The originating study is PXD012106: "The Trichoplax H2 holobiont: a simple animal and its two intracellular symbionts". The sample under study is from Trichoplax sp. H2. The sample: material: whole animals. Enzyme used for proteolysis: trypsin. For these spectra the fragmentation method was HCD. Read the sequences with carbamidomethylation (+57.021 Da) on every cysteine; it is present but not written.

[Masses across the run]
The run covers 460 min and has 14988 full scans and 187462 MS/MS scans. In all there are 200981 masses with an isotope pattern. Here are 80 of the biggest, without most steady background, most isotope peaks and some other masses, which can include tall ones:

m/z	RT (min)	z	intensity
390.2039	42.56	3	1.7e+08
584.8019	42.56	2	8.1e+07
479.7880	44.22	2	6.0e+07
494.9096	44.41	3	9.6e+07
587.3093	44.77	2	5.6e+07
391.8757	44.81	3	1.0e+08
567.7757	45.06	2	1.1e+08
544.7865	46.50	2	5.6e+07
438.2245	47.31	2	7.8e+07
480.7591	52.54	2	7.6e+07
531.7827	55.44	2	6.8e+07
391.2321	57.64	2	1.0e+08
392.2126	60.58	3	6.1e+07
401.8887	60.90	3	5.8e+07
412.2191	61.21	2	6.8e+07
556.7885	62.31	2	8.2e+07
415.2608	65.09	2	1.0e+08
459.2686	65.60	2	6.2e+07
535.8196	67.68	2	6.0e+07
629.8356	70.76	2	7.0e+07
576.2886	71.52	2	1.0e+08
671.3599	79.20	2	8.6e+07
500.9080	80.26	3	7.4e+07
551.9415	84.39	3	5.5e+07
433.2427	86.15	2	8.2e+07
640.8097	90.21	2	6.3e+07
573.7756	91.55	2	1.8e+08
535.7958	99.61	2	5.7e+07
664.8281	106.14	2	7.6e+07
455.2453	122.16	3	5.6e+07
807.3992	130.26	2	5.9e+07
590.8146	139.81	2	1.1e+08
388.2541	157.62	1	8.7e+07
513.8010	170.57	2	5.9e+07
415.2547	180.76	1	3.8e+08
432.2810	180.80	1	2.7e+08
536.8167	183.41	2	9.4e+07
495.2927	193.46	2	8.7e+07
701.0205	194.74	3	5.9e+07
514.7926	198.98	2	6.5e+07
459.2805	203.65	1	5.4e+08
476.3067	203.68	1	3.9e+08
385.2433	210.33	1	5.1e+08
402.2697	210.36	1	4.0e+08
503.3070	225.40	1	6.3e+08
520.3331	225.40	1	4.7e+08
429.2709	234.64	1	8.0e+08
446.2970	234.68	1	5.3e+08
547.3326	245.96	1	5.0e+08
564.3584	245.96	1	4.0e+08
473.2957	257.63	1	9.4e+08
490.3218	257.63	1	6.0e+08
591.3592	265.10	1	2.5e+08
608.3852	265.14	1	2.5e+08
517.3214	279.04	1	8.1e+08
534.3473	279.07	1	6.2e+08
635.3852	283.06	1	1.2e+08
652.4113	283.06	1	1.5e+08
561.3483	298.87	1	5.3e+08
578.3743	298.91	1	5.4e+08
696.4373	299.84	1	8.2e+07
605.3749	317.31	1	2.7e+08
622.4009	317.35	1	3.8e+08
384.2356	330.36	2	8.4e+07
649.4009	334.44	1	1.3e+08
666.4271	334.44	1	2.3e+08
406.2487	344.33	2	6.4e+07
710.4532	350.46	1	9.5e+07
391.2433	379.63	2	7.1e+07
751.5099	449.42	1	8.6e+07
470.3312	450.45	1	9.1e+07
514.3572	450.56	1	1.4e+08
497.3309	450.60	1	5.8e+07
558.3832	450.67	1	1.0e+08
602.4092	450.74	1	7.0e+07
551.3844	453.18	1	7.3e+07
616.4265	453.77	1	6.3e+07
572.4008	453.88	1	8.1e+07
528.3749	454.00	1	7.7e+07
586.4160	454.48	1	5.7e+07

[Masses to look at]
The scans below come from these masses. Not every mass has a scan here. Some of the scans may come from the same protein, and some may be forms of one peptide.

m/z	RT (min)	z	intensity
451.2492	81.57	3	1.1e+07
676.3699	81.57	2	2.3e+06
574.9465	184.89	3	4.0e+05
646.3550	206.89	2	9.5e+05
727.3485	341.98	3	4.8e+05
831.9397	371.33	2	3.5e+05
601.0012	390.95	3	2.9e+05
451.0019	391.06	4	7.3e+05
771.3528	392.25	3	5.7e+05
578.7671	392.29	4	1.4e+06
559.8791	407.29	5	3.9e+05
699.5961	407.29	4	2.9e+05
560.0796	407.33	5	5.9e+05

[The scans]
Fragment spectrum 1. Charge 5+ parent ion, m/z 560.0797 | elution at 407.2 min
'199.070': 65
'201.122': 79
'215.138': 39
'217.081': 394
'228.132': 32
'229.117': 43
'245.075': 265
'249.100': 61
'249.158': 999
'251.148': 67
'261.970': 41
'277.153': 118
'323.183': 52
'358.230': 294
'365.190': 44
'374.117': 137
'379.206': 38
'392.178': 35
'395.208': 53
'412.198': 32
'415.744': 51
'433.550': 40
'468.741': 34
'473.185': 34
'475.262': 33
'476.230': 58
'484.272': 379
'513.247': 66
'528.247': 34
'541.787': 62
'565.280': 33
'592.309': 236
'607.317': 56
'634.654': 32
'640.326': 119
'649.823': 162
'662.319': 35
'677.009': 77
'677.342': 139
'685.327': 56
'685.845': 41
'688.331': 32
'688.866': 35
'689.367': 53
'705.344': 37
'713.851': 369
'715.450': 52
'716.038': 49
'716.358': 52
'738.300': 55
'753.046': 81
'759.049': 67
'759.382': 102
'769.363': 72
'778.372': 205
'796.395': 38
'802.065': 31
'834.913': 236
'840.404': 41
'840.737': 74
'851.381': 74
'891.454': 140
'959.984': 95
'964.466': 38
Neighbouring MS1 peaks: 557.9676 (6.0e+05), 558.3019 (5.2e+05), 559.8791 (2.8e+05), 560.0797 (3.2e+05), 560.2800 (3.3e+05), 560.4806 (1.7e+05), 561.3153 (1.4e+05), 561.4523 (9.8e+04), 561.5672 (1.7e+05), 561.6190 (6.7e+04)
Ions assigned: 715.450 y6; 358.230 y6^2; 415.744 y7^2; 484.272 y8^2; 323.183 y8^3; 541.787 y9^2; 592.309 y10^2; 395.208 y10^3; 649.823 y11^2; 433.550 y11^3; 778.372 y14^2; 834.913 y15^2; 891.454 y16^2; 959.984 y17^2; 640.326 y17^3; 716.038 y19^3; 759.049 y20^3; 802.065 y21^3; 840.404 y22^3; 277.153 b2; 392.178 b3; 685.327 b11^2; 475.262 y8-H2O^2; 705.344 y13-NH3^2; 769.363 y14-H2O^2; 249.158 a2; 199.070 int. DT-H2O; 201.122 int. ID-CO; 215.138 int. LT; 217.081 int. DT; 228.132 int. VQ; 229.117 int. ID; 245.075 int. DE; 251.148 int. HL; 365.190 int. VQH; 374.117 int. DEE; 379.206 int. QHL; 473.185 int. DEEV; 759.382 y20^3 13C; 840.737 y22^3 13C
Leading candidate: YIDEEVQHLLEGADTDHDGRLTIR as its M+1 isotope - 99%
From: Reticulocalbin-3 (TRIADDRAFT_37183, B3RNM3, Trichoplax adhaerens)

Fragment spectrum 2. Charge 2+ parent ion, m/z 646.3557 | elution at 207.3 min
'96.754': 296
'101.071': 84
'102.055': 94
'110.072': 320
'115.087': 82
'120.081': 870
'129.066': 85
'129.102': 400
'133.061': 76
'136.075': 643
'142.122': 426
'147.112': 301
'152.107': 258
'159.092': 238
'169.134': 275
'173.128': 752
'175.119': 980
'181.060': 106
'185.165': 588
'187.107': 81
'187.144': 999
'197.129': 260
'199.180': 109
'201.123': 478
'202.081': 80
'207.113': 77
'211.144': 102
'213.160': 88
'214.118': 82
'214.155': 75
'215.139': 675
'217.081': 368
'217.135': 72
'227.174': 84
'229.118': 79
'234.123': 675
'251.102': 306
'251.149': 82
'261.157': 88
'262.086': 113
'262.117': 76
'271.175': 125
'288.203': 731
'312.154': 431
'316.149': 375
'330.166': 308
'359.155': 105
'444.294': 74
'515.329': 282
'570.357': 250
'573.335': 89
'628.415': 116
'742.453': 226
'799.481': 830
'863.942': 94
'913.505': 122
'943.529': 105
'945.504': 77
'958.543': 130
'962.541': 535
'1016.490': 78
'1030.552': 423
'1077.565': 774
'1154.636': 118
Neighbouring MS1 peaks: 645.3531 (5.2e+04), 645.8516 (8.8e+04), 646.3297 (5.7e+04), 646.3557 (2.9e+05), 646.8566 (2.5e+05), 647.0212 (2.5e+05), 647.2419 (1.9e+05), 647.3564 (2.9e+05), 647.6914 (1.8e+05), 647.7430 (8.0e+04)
Ions assigned: 175.119 y1; 288.203 y2; 515.329 y4; 628.415 y5; 742.453 y6; 799.481 y7; 962.541 y8; 1077.565 y9; 215.139 b2; 330.166 b3; 271.175 y2-NH3; 197.129 b2-H2O; 312.154 b3-H2O; 187.144 a2; 199.180 int. IL-CO; 217.081 int. TD; 227.174 int. IL; 136.075 Imm-Y
Leading candidate: LTDYGNLNILR - 99%
From: Reticulocalbin-3 (TRIADDRAFT_37183, B3RNM3, Trichoplax adhaerens)

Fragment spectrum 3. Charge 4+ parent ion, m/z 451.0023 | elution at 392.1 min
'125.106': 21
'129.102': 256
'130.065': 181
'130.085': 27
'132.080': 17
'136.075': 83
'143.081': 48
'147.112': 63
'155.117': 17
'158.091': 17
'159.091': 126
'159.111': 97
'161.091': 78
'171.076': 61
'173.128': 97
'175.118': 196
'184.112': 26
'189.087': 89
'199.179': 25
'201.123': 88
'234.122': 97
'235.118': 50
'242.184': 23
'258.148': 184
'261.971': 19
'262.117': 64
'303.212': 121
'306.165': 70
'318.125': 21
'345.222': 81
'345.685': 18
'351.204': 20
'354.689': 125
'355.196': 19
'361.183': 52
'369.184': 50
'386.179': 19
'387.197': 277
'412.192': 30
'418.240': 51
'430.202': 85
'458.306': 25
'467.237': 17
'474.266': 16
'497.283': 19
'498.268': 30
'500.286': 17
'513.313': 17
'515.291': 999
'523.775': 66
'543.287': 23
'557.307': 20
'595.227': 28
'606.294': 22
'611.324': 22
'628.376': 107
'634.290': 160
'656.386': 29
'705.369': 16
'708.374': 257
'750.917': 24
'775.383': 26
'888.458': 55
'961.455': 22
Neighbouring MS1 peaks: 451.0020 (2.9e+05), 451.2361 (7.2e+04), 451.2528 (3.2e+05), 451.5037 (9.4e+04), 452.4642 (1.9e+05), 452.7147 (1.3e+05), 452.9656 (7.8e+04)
Ions assigned: 147.112 y1; 303.212 y2; 418.240 y3; 515.291 y4; 258.148 y4^2; 628.376 y5; 201.123 b2; 888.458 b8; 129.102 y1-H2O; 130.085 y1-NH3; 497.283 y4-H2O; 498.268 y4-NH3; 173.128 a2; 318.125 int. TSE; 369.184 int. PDR; 543.287 int. KEWV; 557.307 int. LKEW; 159.091 Imm-W
Leading candidate: LSTSELKEWVIPDRK - 99%
From: Reticulocalbin-3 (TRIADDRAFT_37183, B3RNM3, Trichoplax adhaerens)
Likely interfering peptide: RDGTFGVNFVPHELGR, 4+, precursor 450.98. Ions: 175.118 y1; 345.222 y3; 430.202 b4; 474.266 y4; 611.324 y5; 634.290 b6; 708.374 y6

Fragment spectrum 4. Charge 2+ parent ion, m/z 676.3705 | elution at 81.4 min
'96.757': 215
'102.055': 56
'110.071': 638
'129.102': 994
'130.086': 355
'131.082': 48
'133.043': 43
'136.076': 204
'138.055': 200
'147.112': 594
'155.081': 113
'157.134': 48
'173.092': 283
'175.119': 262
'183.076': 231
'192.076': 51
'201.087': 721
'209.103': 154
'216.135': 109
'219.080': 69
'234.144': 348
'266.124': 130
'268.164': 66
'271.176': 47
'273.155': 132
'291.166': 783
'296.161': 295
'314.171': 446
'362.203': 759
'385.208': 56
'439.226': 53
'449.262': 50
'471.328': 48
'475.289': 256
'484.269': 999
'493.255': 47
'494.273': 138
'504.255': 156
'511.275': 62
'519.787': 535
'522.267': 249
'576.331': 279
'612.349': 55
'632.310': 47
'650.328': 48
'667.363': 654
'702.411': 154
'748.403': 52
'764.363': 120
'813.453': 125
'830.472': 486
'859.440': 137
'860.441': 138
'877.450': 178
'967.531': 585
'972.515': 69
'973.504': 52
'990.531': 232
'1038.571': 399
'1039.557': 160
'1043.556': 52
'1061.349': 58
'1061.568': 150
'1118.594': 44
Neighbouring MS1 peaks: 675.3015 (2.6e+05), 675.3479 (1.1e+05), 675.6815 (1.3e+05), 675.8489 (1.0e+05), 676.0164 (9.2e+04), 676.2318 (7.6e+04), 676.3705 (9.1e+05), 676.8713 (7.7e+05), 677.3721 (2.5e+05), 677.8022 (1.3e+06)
Ions assigned: 147.112 y1; 234.144 y2; 291.166 y3; 362.203 y4; 475.289 y5; 702.411 y7; 830.472 y8; 967.531 y9; 484.269 y9^2; 1038.571 y10; 519.787 y10^2; 576.331 y11^2; 201.087 b2; 314.171 b3; 385.208 b4; 522.267 b5; 650.328 b6; 764.363 b7; 877.450 b8; 439.226 b8^2; 990.531 b9; 1061.568 b10; 1118.594 b11; 129.102 y1-H2O; 130.086 y1-NH3; 216.135 y2-H2O; 273.155 y3-H2O; 813.453 y8-NH3; 511.275 y10-NH3^2; 183.076 b2-H2O; 296.161 b3-H2O; 504.255 b5-H2O; 632.310 b6-H2O; 859.440 b8-H2O; 972.515 b9-H2O; 973.504 b9-NH3; 1043.556 b10-H2O; 102.055 a1; 173.092 a2; 494.273 a5; 667.363 precursor-H2O^2; 209.103 int. AH; 266.124 int. HQ; 493.255 int. HQNL; 110.071 Imm-H; 860.441 b8-H2O 13C
Leading candidate: EALAHQNLLAGSK - 99%
From: Reticulocalbin-3 (TRIADDRAFT_37183, B3RNM3, Trichoplax adhaerens)

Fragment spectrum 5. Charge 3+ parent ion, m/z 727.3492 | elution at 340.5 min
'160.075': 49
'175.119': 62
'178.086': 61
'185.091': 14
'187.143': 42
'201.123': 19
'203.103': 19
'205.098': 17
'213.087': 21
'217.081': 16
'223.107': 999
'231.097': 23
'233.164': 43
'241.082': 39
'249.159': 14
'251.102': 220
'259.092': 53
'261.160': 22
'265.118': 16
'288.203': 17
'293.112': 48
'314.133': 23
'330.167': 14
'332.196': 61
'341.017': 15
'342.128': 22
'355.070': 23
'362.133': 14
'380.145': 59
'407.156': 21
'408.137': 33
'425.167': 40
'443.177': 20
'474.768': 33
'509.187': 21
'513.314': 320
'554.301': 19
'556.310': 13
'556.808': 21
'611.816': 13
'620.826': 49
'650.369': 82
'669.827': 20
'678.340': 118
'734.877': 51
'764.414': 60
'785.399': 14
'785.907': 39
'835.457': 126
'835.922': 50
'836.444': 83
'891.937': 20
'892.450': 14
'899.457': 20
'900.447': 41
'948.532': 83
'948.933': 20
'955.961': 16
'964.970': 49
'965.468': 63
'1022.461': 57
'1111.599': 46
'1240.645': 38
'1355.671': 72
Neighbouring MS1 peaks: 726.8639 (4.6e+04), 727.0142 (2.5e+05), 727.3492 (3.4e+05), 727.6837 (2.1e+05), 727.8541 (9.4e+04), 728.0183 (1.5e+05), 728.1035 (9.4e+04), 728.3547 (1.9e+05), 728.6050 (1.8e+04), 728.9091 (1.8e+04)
Ions assigned: none made
Leading candidate: no reliable match

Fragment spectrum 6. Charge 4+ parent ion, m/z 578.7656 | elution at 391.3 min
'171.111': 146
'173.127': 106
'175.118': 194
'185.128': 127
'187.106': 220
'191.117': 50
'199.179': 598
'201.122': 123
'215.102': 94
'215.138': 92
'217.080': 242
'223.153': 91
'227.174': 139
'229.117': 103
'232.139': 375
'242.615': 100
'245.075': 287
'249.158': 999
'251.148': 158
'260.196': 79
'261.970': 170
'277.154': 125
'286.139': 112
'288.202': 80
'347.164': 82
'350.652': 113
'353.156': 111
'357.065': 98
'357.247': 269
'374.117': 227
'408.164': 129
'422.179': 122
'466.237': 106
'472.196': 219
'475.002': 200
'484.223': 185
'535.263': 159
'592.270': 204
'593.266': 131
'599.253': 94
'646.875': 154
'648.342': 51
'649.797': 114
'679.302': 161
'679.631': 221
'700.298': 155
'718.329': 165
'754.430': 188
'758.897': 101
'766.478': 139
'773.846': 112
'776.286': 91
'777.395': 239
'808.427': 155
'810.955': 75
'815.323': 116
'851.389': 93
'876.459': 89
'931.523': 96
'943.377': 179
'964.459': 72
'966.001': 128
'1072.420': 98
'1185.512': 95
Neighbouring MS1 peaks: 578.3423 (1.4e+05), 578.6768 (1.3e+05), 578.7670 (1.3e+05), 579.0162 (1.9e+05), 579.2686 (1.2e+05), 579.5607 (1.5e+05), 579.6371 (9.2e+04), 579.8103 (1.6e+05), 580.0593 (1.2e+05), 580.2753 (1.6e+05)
Ions assigned: 175.118 y1; 232.139 y2; 347.164 y3; 484.223 y4; 242.615 y4^2; 599.253 y5; 700.298 y6; 350.652 y6^2; 815.323 y7; 408.164 y7^2; 943.377 y9; 472.196 y9^2; 1072.420 y10; 1185.512 y11; 593.266 y11^2; 649.797 y12^2; 718.329 y13^2; 679.302 y18^3; 277.154 b2; 773.846 y14-NH3^2; 249.158 a2; 374.117 int. DEE; 679.631 y18^3 13C
Leading candidate: YIDEEVQHLLEGADTDHDGR - 99%
From: Reticulocalbin-3 (TRIADDRAFT_37183, B3RNM3, Trichoplax adhaerens)

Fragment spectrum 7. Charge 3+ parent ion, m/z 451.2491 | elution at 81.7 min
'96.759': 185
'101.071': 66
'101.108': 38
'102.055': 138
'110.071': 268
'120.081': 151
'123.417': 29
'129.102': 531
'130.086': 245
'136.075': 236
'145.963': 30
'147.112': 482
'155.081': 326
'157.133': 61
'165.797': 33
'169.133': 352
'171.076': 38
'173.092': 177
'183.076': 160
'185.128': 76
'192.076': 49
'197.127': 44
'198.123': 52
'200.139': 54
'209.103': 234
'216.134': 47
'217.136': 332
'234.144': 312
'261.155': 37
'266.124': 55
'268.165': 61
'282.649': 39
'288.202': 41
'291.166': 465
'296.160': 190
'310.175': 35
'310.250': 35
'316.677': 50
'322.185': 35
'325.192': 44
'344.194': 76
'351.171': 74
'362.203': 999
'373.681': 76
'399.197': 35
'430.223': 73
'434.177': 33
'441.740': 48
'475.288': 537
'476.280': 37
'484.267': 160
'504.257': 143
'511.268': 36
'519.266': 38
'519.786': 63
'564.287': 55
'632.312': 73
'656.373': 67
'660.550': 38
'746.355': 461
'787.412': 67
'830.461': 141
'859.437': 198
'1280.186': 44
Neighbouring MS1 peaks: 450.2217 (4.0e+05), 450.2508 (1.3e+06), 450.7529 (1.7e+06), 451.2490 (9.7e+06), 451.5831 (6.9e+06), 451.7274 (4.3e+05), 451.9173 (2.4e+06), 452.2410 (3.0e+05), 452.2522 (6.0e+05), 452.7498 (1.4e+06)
Same neutral mass as scan 4, at another charge and at about the same time. Recurring here: scan 4's y1, y2, y3, y4, y5, y9^2 and y10^2.
Ions assigned: 147.112 y1; 234.144 y2; 291.166 y3; 362.203 y4; 475.288 y5; 484.267 y9^2; 519.786 y10^2; 129.102 y1-H2O; 130.086 y1-NH3; 216.134 y2-H2O; 344.194 y4-H2O; 511.268 y10-NH3^2; 183.076 b2-H2O; 296.160 b3-H2O; 504.257 b5-H2O; 632.312 b6-H2O; 746.355 b7-H2O; 373.681 b7-H2O^2; 859.437 b8-H2O; 430.223 b8-H2O^2; 102.055 a1; 173.092 a2; 157.133 int. AL-CO; 185.128 int. AL; 209.103 int. AH; 266.124 int. HQ; 322.185 int. LAH; 101.071 Imm-Q; 101.108 Imm-K; 110.071 Imm-H
Leading candidate: EALAHQNLLAGSK - 99%
From: Reticulocalbin-3 (TRIADDRAFT_37183, B3RNM3, Trichoplax adhaerens)

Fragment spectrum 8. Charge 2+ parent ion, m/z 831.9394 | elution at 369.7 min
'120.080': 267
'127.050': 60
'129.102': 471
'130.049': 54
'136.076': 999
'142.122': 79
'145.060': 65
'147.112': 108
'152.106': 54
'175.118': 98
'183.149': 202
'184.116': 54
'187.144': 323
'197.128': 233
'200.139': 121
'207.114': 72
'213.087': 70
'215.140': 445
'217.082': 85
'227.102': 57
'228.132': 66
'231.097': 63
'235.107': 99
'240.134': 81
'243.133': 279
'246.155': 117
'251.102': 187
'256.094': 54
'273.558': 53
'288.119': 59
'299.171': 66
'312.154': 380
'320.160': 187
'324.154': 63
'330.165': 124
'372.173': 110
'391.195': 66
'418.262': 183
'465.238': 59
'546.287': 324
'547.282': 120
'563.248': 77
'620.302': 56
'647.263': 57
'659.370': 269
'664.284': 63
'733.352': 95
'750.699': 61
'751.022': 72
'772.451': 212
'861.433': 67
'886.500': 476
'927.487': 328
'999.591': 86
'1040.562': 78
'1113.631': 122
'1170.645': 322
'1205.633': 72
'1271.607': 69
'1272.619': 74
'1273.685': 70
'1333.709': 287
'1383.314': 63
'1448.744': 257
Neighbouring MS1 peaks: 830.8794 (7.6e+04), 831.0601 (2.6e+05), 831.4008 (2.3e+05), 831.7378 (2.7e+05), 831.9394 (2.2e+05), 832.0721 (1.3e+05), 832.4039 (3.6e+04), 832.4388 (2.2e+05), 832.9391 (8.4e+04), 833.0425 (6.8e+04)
Relative to scan 2, the neutral mass is about 371.17 Da heavier. The peaks in common include scan 2's b2 and b3. Moved by the same mass: scan 2's y1 to 546.287 (y4 here), y2 to 659.370 (y5 here), y4 to 886.500 (y7 here), y5 to 999.591 (y8 here), y6 to 1113.631 (y9 here).
Ions assigned: 546.287 y4; 659.370 y5; 772.451 y6; 886.500 y7; 999.591 y8; 1113.631 y9; 1170.645 y10; 1333.709 y11; 1448.744 y12; 215.140 b2; 330.165 b3; 664.284 b6; 1273.685 b11; 243.133 y2-H2O; 372.173 y3-H2O; 197.128 b2-H2O; 312.154 b3-H2O; 647.263 b6-NH3; 187.144 a2; 200.139 int. NL-CO; 217.082 int. TD; 228.132 int. NL; 136.076 Imm-Y
Leading candidate: LTDYGNLNILREEL - 99%
From: Reticulocalbin-3 (TRIADDRAFT_37183, B3RNM3, Trichoplax adhaerens)

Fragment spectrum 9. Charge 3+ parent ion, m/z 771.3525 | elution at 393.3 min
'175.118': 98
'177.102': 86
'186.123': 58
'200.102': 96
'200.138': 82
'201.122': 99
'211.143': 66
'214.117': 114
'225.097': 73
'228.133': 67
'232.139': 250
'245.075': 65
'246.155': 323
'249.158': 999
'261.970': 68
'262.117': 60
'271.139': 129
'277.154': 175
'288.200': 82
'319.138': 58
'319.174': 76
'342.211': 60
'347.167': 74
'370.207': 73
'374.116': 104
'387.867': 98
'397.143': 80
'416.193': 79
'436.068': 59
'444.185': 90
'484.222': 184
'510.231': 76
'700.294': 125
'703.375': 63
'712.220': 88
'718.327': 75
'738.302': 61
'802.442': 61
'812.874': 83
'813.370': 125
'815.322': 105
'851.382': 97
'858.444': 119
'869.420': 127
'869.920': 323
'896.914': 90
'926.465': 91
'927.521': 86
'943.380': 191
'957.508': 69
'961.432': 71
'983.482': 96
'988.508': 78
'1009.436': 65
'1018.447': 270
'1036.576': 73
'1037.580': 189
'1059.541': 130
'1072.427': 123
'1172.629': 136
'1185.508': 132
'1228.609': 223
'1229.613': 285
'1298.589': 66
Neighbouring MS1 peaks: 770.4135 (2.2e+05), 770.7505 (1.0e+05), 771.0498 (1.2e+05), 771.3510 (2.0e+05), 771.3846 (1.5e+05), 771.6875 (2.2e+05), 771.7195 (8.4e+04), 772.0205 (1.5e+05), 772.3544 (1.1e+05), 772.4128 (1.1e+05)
Same neutral mass as scan 6, in a different charge state, but 2 min later. Shared peaks include that scan's y3, y4, y6, y7, y9, y10, y11 and y13^2.
Ions assigned: 175.118 y1; 232.139 y2; 347.167 y3; 484.222 y4; 700.294 y6; 815.322 y7; 943.380 y9; 1072.427 y10; 1185.508 y11; 1298.589 y12; 718.327 y13^2; 1018.447 y18^2; 277.154 b2; 1009.436 y18-H2O^2; 249.158 a2; 374.116 int. DEE
Leading candidate: YIDEEVQHLLEGADTDHDGR - 99%
From: Reticulocalbin-3 (TRIADDRAFT_37183, B3RNM3, Trichoplax adhaerens)

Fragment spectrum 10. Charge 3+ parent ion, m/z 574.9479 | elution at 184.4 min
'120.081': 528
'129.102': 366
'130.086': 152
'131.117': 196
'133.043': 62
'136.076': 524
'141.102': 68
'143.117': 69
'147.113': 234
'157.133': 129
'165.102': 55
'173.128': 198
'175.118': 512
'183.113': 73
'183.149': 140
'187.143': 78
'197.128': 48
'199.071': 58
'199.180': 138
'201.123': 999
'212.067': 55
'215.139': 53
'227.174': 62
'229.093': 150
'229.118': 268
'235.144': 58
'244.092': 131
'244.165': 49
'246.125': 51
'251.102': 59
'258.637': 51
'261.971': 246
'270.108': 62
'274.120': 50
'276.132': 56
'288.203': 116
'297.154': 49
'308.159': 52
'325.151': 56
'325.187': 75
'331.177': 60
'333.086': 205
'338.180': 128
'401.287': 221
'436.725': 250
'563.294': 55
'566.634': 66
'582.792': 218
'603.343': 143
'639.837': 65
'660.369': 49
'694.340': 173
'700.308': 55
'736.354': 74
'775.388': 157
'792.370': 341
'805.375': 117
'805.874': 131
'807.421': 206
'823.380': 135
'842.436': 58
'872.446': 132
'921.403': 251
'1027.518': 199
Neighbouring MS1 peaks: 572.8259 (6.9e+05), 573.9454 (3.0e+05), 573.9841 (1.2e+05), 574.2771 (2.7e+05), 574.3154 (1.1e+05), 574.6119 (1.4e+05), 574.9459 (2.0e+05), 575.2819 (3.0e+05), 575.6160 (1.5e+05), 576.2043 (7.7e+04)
Ions assigned: none made
Leading candidate: unknown

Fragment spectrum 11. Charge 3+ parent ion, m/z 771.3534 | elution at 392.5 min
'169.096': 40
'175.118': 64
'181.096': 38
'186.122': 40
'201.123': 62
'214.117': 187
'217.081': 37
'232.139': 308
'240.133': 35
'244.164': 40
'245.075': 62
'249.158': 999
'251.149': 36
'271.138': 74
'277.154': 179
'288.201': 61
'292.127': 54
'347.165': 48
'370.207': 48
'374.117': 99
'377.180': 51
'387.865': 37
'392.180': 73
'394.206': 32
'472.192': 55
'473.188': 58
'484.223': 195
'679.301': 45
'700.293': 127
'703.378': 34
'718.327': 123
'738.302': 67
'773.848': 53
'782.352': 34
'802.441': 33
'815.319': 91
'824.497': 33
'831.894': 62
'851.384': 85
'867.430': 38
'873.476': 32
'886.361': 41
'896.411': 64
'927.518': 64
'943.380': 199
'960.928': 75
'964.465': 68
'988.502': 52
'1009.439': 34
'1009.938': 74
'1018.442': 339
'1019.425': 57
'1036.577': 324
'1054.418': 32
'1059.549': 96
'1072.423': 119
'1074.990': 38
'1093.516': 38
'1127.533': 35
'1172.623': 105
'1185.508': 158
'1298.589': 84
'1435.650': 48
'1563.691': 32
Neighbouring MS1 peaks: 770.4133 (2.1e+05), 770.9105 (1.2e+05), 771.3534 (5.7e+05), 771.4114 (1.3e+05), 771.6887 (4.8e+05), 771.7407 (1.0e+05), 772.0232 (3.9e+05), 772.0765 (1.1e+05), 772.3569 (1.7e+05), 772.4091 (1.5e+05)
Same precursor as scan 9. Recurring here: scan 9's y6, y7, y9, y10, y11, y12, y13^2 and y18^2.
Ions assigned: 175.118 y1; 232.139 y2; 347.165 y3; 484.223 y4; 700.293 y6; 815.319 y7; 886.361 y8; 943.380 y9; 472.192 y9^2; 1072.423 y10; 1185.508 y11; 1298.589 y12; 1435.650 y13; 718.327 y13^2; 1563.691 y14; 782.352 y14^2; 831.894 y15^2; 896.411 y16^2; 960.928 y17^2; 1018.442 y18^2; 679.301 y18^3; 1074.990 y19^2; 277.154 b2; 392.180 b3; 1127.533 b9; 1054.418 y10-H2O; 773.848 y14-NH3^2; 1009.439 y18-H2O^2; 1009.938 y18-NH3^2; 249.158 a2; 217.081 int. DT; 245.075 int. DE; 251.149 int. HL; 374.117 int. DEE; 473.188 int. DEEV
Leading candidate: YIDEEVQHLLEGADTDHDGR - 99%
From: Reticulocalbin-3 (TRIADDRAFT_37183, B3RNM3, Trichoplax adhaerens)

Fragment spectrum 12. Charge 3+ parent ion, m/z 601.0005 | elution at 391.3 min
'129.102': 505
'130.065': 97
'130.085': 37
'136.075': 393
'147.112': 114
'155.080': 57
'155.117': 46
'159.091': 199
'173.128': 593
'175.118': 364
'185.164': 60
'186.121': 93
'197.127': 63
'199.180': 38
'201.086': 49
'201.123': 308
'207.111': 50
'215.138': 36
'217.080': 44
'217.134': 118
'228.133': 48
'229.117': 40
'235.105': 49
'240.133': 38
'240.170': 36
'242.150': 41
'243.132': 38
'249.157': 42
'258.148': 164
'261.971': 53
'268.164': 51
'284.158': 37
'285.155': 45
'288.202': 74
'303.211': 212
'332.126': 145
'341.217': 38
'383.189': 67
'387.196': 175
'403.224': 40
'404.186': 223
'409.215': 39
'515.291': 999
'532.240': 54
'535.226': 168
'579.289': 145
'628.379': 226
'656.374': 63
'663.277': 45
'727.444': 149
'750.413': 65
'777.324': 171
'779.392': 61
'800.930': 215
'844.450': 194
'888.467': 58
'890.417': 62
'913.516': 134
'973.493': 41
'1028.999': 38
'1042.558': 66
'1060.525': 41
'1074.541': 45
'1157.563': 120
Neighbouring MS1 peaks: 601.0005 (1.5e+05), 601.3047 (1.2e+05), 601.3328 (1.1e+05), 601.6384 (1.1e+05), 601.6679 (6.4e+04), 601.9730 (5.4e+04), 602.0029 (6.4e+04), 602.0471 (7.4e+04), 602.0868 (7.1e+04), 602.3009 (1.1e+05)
The same neutral mass as scan 3, in a different charge state. Recurring here: that scan's b2, b8, y1, y2, y4, y4^2 and y5.
Ions assigned: 147.112 y1; 303.211 y2; 515.291 y4; 258.148 y4^2; 628.379 y5; 727.444 y6; 913.516 y7; 1042.558 y8; 750.413 y12^2; 800.930 y13^2; 844.450 y14^2; 201.123 b2; 888.467 b8; 1074.541 b9; 129.102 y1-H2O; 130.085 y1-NH3; 284.158 b3-H2O; 173.128 a2; 215.138 int. EL-CO; 217.080 int. SE; 243.132 int. EL; 159.091 Imm-W
Leading candidate: LSTSELKEWVIPDRK - 99%
From: Reticulocalbin-3 (TRIADDRAFT_37183, B3RNM3, Trichoplax adhaerens)

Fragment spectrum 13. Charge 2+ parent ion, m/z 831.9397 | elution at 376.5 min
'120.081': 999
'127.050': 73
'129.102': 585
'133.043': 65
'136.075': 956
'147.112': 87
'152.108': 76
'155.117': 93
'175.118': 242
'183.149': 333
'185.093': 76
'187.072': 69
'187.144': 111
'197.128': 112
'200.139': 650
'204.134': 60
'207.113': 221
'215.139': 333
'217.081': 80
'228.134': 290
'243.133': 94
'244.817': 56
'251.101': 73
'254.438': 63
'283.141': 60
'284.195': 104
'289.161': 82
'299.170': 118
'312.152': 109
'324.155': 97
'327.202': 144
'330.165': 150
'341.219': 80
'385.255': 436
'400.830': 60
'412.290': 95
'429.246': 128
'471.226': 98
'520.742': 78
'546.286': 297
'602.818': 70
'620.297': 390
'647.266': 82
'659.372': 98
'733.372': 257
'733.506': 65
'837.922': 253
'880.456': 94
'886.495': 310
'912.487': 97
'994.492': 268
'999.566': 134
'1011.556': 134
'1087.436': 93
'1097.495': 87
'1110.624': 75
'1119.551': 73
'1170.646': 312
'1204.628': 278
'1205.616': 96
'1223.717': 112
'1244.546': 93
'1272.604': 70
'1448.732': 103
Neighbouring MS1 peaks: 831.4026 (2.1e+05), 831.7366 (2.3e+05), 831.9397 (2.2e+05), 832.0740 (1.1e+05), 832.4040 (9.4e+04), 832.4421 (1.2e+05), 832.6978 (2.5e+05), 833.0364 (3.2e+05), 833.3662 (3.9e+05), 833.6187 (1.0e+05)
The same precursor as scan 8, but 7 min later. The peaks in common include scan 8's b2, b3, y4, y5, y7, y10 and y12.
Ions assigned: 546.286 y4; 659.372 y5; 886.495 y7; 1170.646 y10; 1448.732 y12; 215.139 b2; 330.165 b3; 243.133 y2-H2O; 197.128 b2-H2O; 312.152 b3-H2O; 647.266 b6-NH3; 187.144 a2; 341.219 int. LNI; 136.075 Imm-Y
Leading candidate: LTDYGNLNILREEL - 99%
From: Reticulocalbin-3 (TRIADDRAFT_37183, B3RNM3, Trichoplax adhaerens)
Likely interfering peptide: NIAESESSPPEFPINFLTTENR, 3+, precursor 831.40. Ions: 175.118 y1; 228.134 b2; 289.161 y2; 299.170 b3; 620.297 y5; 994.492 y8; 1204.628 y10

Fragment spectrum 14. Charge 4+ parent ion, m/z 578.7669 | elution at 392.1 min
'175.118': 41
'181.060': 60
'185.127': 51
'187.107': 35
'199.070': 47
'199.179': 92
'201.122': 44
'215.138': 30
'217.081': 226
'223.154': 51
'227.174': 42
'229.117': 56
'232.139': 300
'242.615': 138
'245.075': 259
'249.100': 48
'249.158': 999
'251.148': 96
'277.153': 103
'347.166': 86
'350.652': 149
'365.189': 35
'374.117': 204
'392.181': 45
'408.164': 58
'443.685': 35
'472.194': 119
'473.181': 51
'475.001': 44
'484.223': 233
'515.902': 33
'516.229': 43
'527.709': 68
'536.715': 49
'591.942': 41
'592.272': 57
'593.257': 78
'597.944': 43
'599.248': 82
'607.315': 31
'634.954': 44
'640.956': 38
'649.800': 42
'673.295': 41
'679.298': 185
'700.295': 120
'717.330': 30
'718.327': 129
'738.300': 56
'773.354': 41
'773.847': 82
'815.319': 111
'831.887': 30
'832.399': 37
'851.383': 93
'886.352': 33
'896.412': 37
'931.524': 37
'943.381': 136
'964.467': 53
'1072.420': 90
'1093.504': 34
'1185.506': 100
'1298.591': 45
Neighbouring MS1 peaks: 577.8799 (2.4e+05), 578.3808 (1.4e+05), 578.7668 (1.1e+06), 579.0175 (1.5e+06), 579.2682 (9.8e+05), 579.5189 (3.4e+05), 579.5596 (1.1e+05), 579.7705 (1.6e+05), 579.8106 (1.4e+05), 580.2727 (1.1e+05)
The same neutral mass as scan 11, in a different charge state and at about the same time. The peaks in common include scan 11's y9^2, y10, y11, y12, y13^2, y15^2, y16^2 and y18^3.
Ions assigned: 175.118 y1; 232.139 y2; 347.166 y3; 484.223 y4; 242.615 y4^2; 599.248 y5; 700.295 y6; 350.652 y6^2; 815.319 y7; 408.164 y7^2; 886.352 y8; 443.685 y8^2; 943.381 y9; 472.194 y9^2; 1072.420 y10; 536.715 y10^2; 1185.506 y11; 593.257 y11^2; 1298.591 y12; 649.800 y12^2; 718.327 y13^2; 831.887 y15^2; 896.412 y16^2; 597.944 y16^3; 640.956 y17^3; 679.298 y18^3; 277.153 b2; 392.181 b3; 527.709 y10-H2O^2; 773.354 y14-H2O^2; 773.847 y14-NH3^2; 249.158 a2; 199.070 int. DT-H2O; 199.179 int. LL-CO; 201.122 int. ID-CO; 217.081 int. DT; 223.154 int. HL-CO; 227.174 int. LL; 229.117 int. ID; 245.075 int. DE; 251.148 int. HL; 365.189 int. VQH; 374.117 int. DEE; 473.181 int. DEEV
Leading candidate: YIDEEVQHLLEGADTDHDGR - 99%
From: Reticulocalbin-3 (TRIADDRAFT_37183, B3RNM3, Trichoplax adhaerens)

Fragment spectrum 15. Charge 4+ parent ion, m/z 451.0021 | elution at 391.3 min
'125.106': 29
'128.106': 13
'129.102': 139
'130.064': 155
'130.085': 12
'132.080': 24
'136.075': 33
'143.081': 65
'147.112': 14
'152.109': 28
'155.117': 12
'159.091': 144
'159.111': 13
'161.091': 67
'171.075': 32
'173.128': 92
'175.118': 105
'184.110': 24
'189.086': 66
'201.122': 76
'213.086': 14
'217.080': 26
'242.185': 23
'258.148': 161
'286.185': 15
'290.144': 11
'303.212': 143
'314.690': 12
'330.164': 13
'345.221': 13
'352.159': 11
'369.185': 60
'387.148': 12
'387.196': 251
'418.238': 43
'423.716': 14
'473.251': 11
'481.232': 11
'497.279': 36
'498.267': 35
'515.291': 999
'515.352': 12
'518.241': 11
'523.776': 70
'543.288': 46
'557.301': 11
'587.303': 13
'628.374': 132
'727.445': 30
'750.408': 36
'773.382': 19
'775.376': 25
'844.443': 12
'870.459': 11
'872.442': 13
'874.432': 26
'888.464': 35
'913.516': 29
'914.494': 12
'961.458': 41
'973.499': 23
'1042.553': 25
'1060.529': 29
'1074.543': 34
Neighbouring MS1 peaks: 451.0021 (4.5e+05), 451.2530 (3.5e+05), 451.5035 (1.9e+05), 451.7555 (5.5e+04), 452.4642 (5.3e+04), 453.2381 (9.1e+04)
Same neutral mass as scan 12, in a different charge state and at about the same time. Recurring here: that scan's y4, y4^2, y5, y6, y7, y8, y12^2 and y14^2.
Ions assigned: 147.112 y1; 303.212 y2; 152.109 y2^2; 418.238 y3; 515.291 y4; 258.148 y4^2; 628.374 y5; 314.690 y5^2; 727.445 y6; 913.516 y7; 1042.553 y8; 750.408 y12^2; 844.443 y14^2; 201.122 b2; 518.241 b5; 888.464 b8; 1074.543 b9; 587.303 b10^2; 129.102 y1-H2O; 130.085 y1-NH3; 286.185 y2-NH3; 497.279 y4-H2O; 498.267 y4-NH3; 870.459 b8-H2O; 173.128 a2; 161.091 int. ST-CO; 171.075 int. ST-H2O; 189.086 int. ST; 213.086 int. PD; 217.080 int. SE; 242.185 int. LK; 330.164 int. SEL; 369.185 int. PDR; 543.288 int. KEWV; 557.301 int. LKEW; 159.091 Imm-W
Leading candidate: LSTSELKEWVIPDRK - 99%
From: Reticulocalbin-3 (TRIADDRAFT_37183, B3RNM3, Trichoplax adhaerens)

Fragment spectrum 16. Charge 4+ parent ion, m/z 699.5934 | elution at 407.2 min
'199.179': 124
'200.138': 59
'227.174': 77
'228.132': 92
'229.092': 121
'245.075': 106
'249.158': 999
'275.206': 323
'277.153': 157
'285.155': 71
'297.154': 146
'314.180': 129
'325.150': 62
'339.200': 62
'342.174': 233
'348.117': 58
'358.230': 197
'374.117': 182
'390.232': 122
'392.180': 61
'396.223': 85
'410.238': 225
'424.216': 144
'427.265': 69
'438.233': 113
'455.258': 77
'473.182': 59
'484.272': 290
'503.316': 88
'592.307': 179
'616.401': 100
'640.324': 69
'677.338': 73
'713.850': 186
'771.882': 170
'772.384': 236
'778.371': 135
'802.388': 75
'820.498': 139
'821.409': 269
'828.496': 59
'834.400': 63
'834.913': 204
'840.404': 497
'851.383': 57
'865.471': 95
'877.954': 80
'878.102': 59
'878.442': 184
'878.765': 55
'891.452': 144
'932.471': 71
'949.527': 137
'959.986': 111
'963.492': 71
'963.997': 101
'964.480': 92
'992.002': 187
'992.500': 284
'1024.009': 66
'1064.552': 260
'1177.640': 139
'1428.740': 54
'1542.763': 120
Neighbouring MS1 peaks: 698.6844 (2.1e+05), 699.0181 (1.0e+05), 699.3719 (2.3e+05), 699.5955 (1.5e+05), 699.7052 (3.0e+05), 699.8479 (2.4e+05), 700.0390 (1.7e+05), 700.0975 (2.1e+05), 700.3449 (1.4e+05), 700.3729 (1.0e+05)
Compared with scan 14, this peptide measures about 483.31 Da heavier. Shared peaks include scan 14's b2 and b3. Shifted by that mass, divided by the ion's charge: scan 14's y4^2 to 484.272 (y8^2 here), y6^2 to 592.307 (y10^2 here), y10^2 to 778.371 (y14^2 here), y11^2 to 834.913 (y15^2 here), y12^2 to 891.452 (y16^2 here).
Ions assigned: 358.230 y6^2; 484.272 y8^2; 592.307 y10^2; 778.371 y14^2; 834.913 y15^2; 891.452 y16^2; 959.986 y17^2; 640.324 y17^3; 1024.009 y18^2; 840.404 y22^3; 878.102 y23^3; 277.153 b2; 392.180 b3; 713.850 b12^2; 949.527 y8-H2O; 1064.552 y9-H2O; 249.158 a2; 199.179 int. LL-CO; 200.138 int. VQ-CO; 227.174 int. LL; 228.132 int. VQ; 245.075 int. DE; 374.117 int. DEE; 473.182 int. DEEV
Leading candidate: YIDEEVQHLLEGADTDHDGRLTIR - 99%
From: Reticulocalbin-3 (TRIADDRAFT_37183, B3RNM3, Trichoplax adhaerens)

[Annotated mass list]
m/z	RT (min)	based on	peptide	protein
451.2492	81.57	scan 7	EALAHQNLLAGSK	Reticulocalbin-3 (B3RNM3)
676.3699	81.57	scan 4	EALAHQNLLAGSK	Reticulocalbin-3 (B3RNM3)
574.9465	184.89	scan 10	unlabelled	-
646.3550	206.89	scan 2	LTDYGNLNILR	Reticulocalbin-3 (B3RNM3)
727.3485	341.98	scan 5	unlabelled	-
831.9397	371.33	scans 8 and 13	LTDYGNLNILREEL	Reticulocalbin-3 (B3RNM3)
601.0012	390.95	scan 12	LSTSELKEWVIPDRK	Reticulocalbin-3 (B3RNM3)
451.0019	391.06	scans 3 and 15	LSTSELKEWVIPDRK	Reticulocalbin-3 (B3RNM3)
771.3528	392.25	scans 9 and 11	YIDEEVQHLLEGADTDHDGR	Reticulocalbin-3 (B3RNM3)
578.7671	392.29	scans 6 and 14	YIDEEVQHLLEGADTDHDGR	Reticulocalbin-3 (B3RNM3)
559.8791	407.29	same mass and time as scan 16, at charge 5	YIDEEVQHLLEGADTDHDGRLTIR	Reticulocalbin-3 (B3RNM3)
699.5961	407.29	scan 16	YIDEEVQHLLEGADTDHDGRLTIR	Reticulocalbin-3 (B3RNM3)
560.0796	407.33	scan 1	YIDEEVQHLLEGADTDHDGRLTIR as its M+1 isotope	Reticulocalbin-3 (B3RNM3)

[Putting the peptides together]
- Scans 1, 2, 3, 4, 6, 7, 8, 9, 11, 12, 13, 14, 15 and 16: 6 peptides of Reticulocalbin-3 (TRIADDRAFT_37183, B3RNM3, Trichoplax adhaerens). These scans cover residues 254-319 of its 319 residues.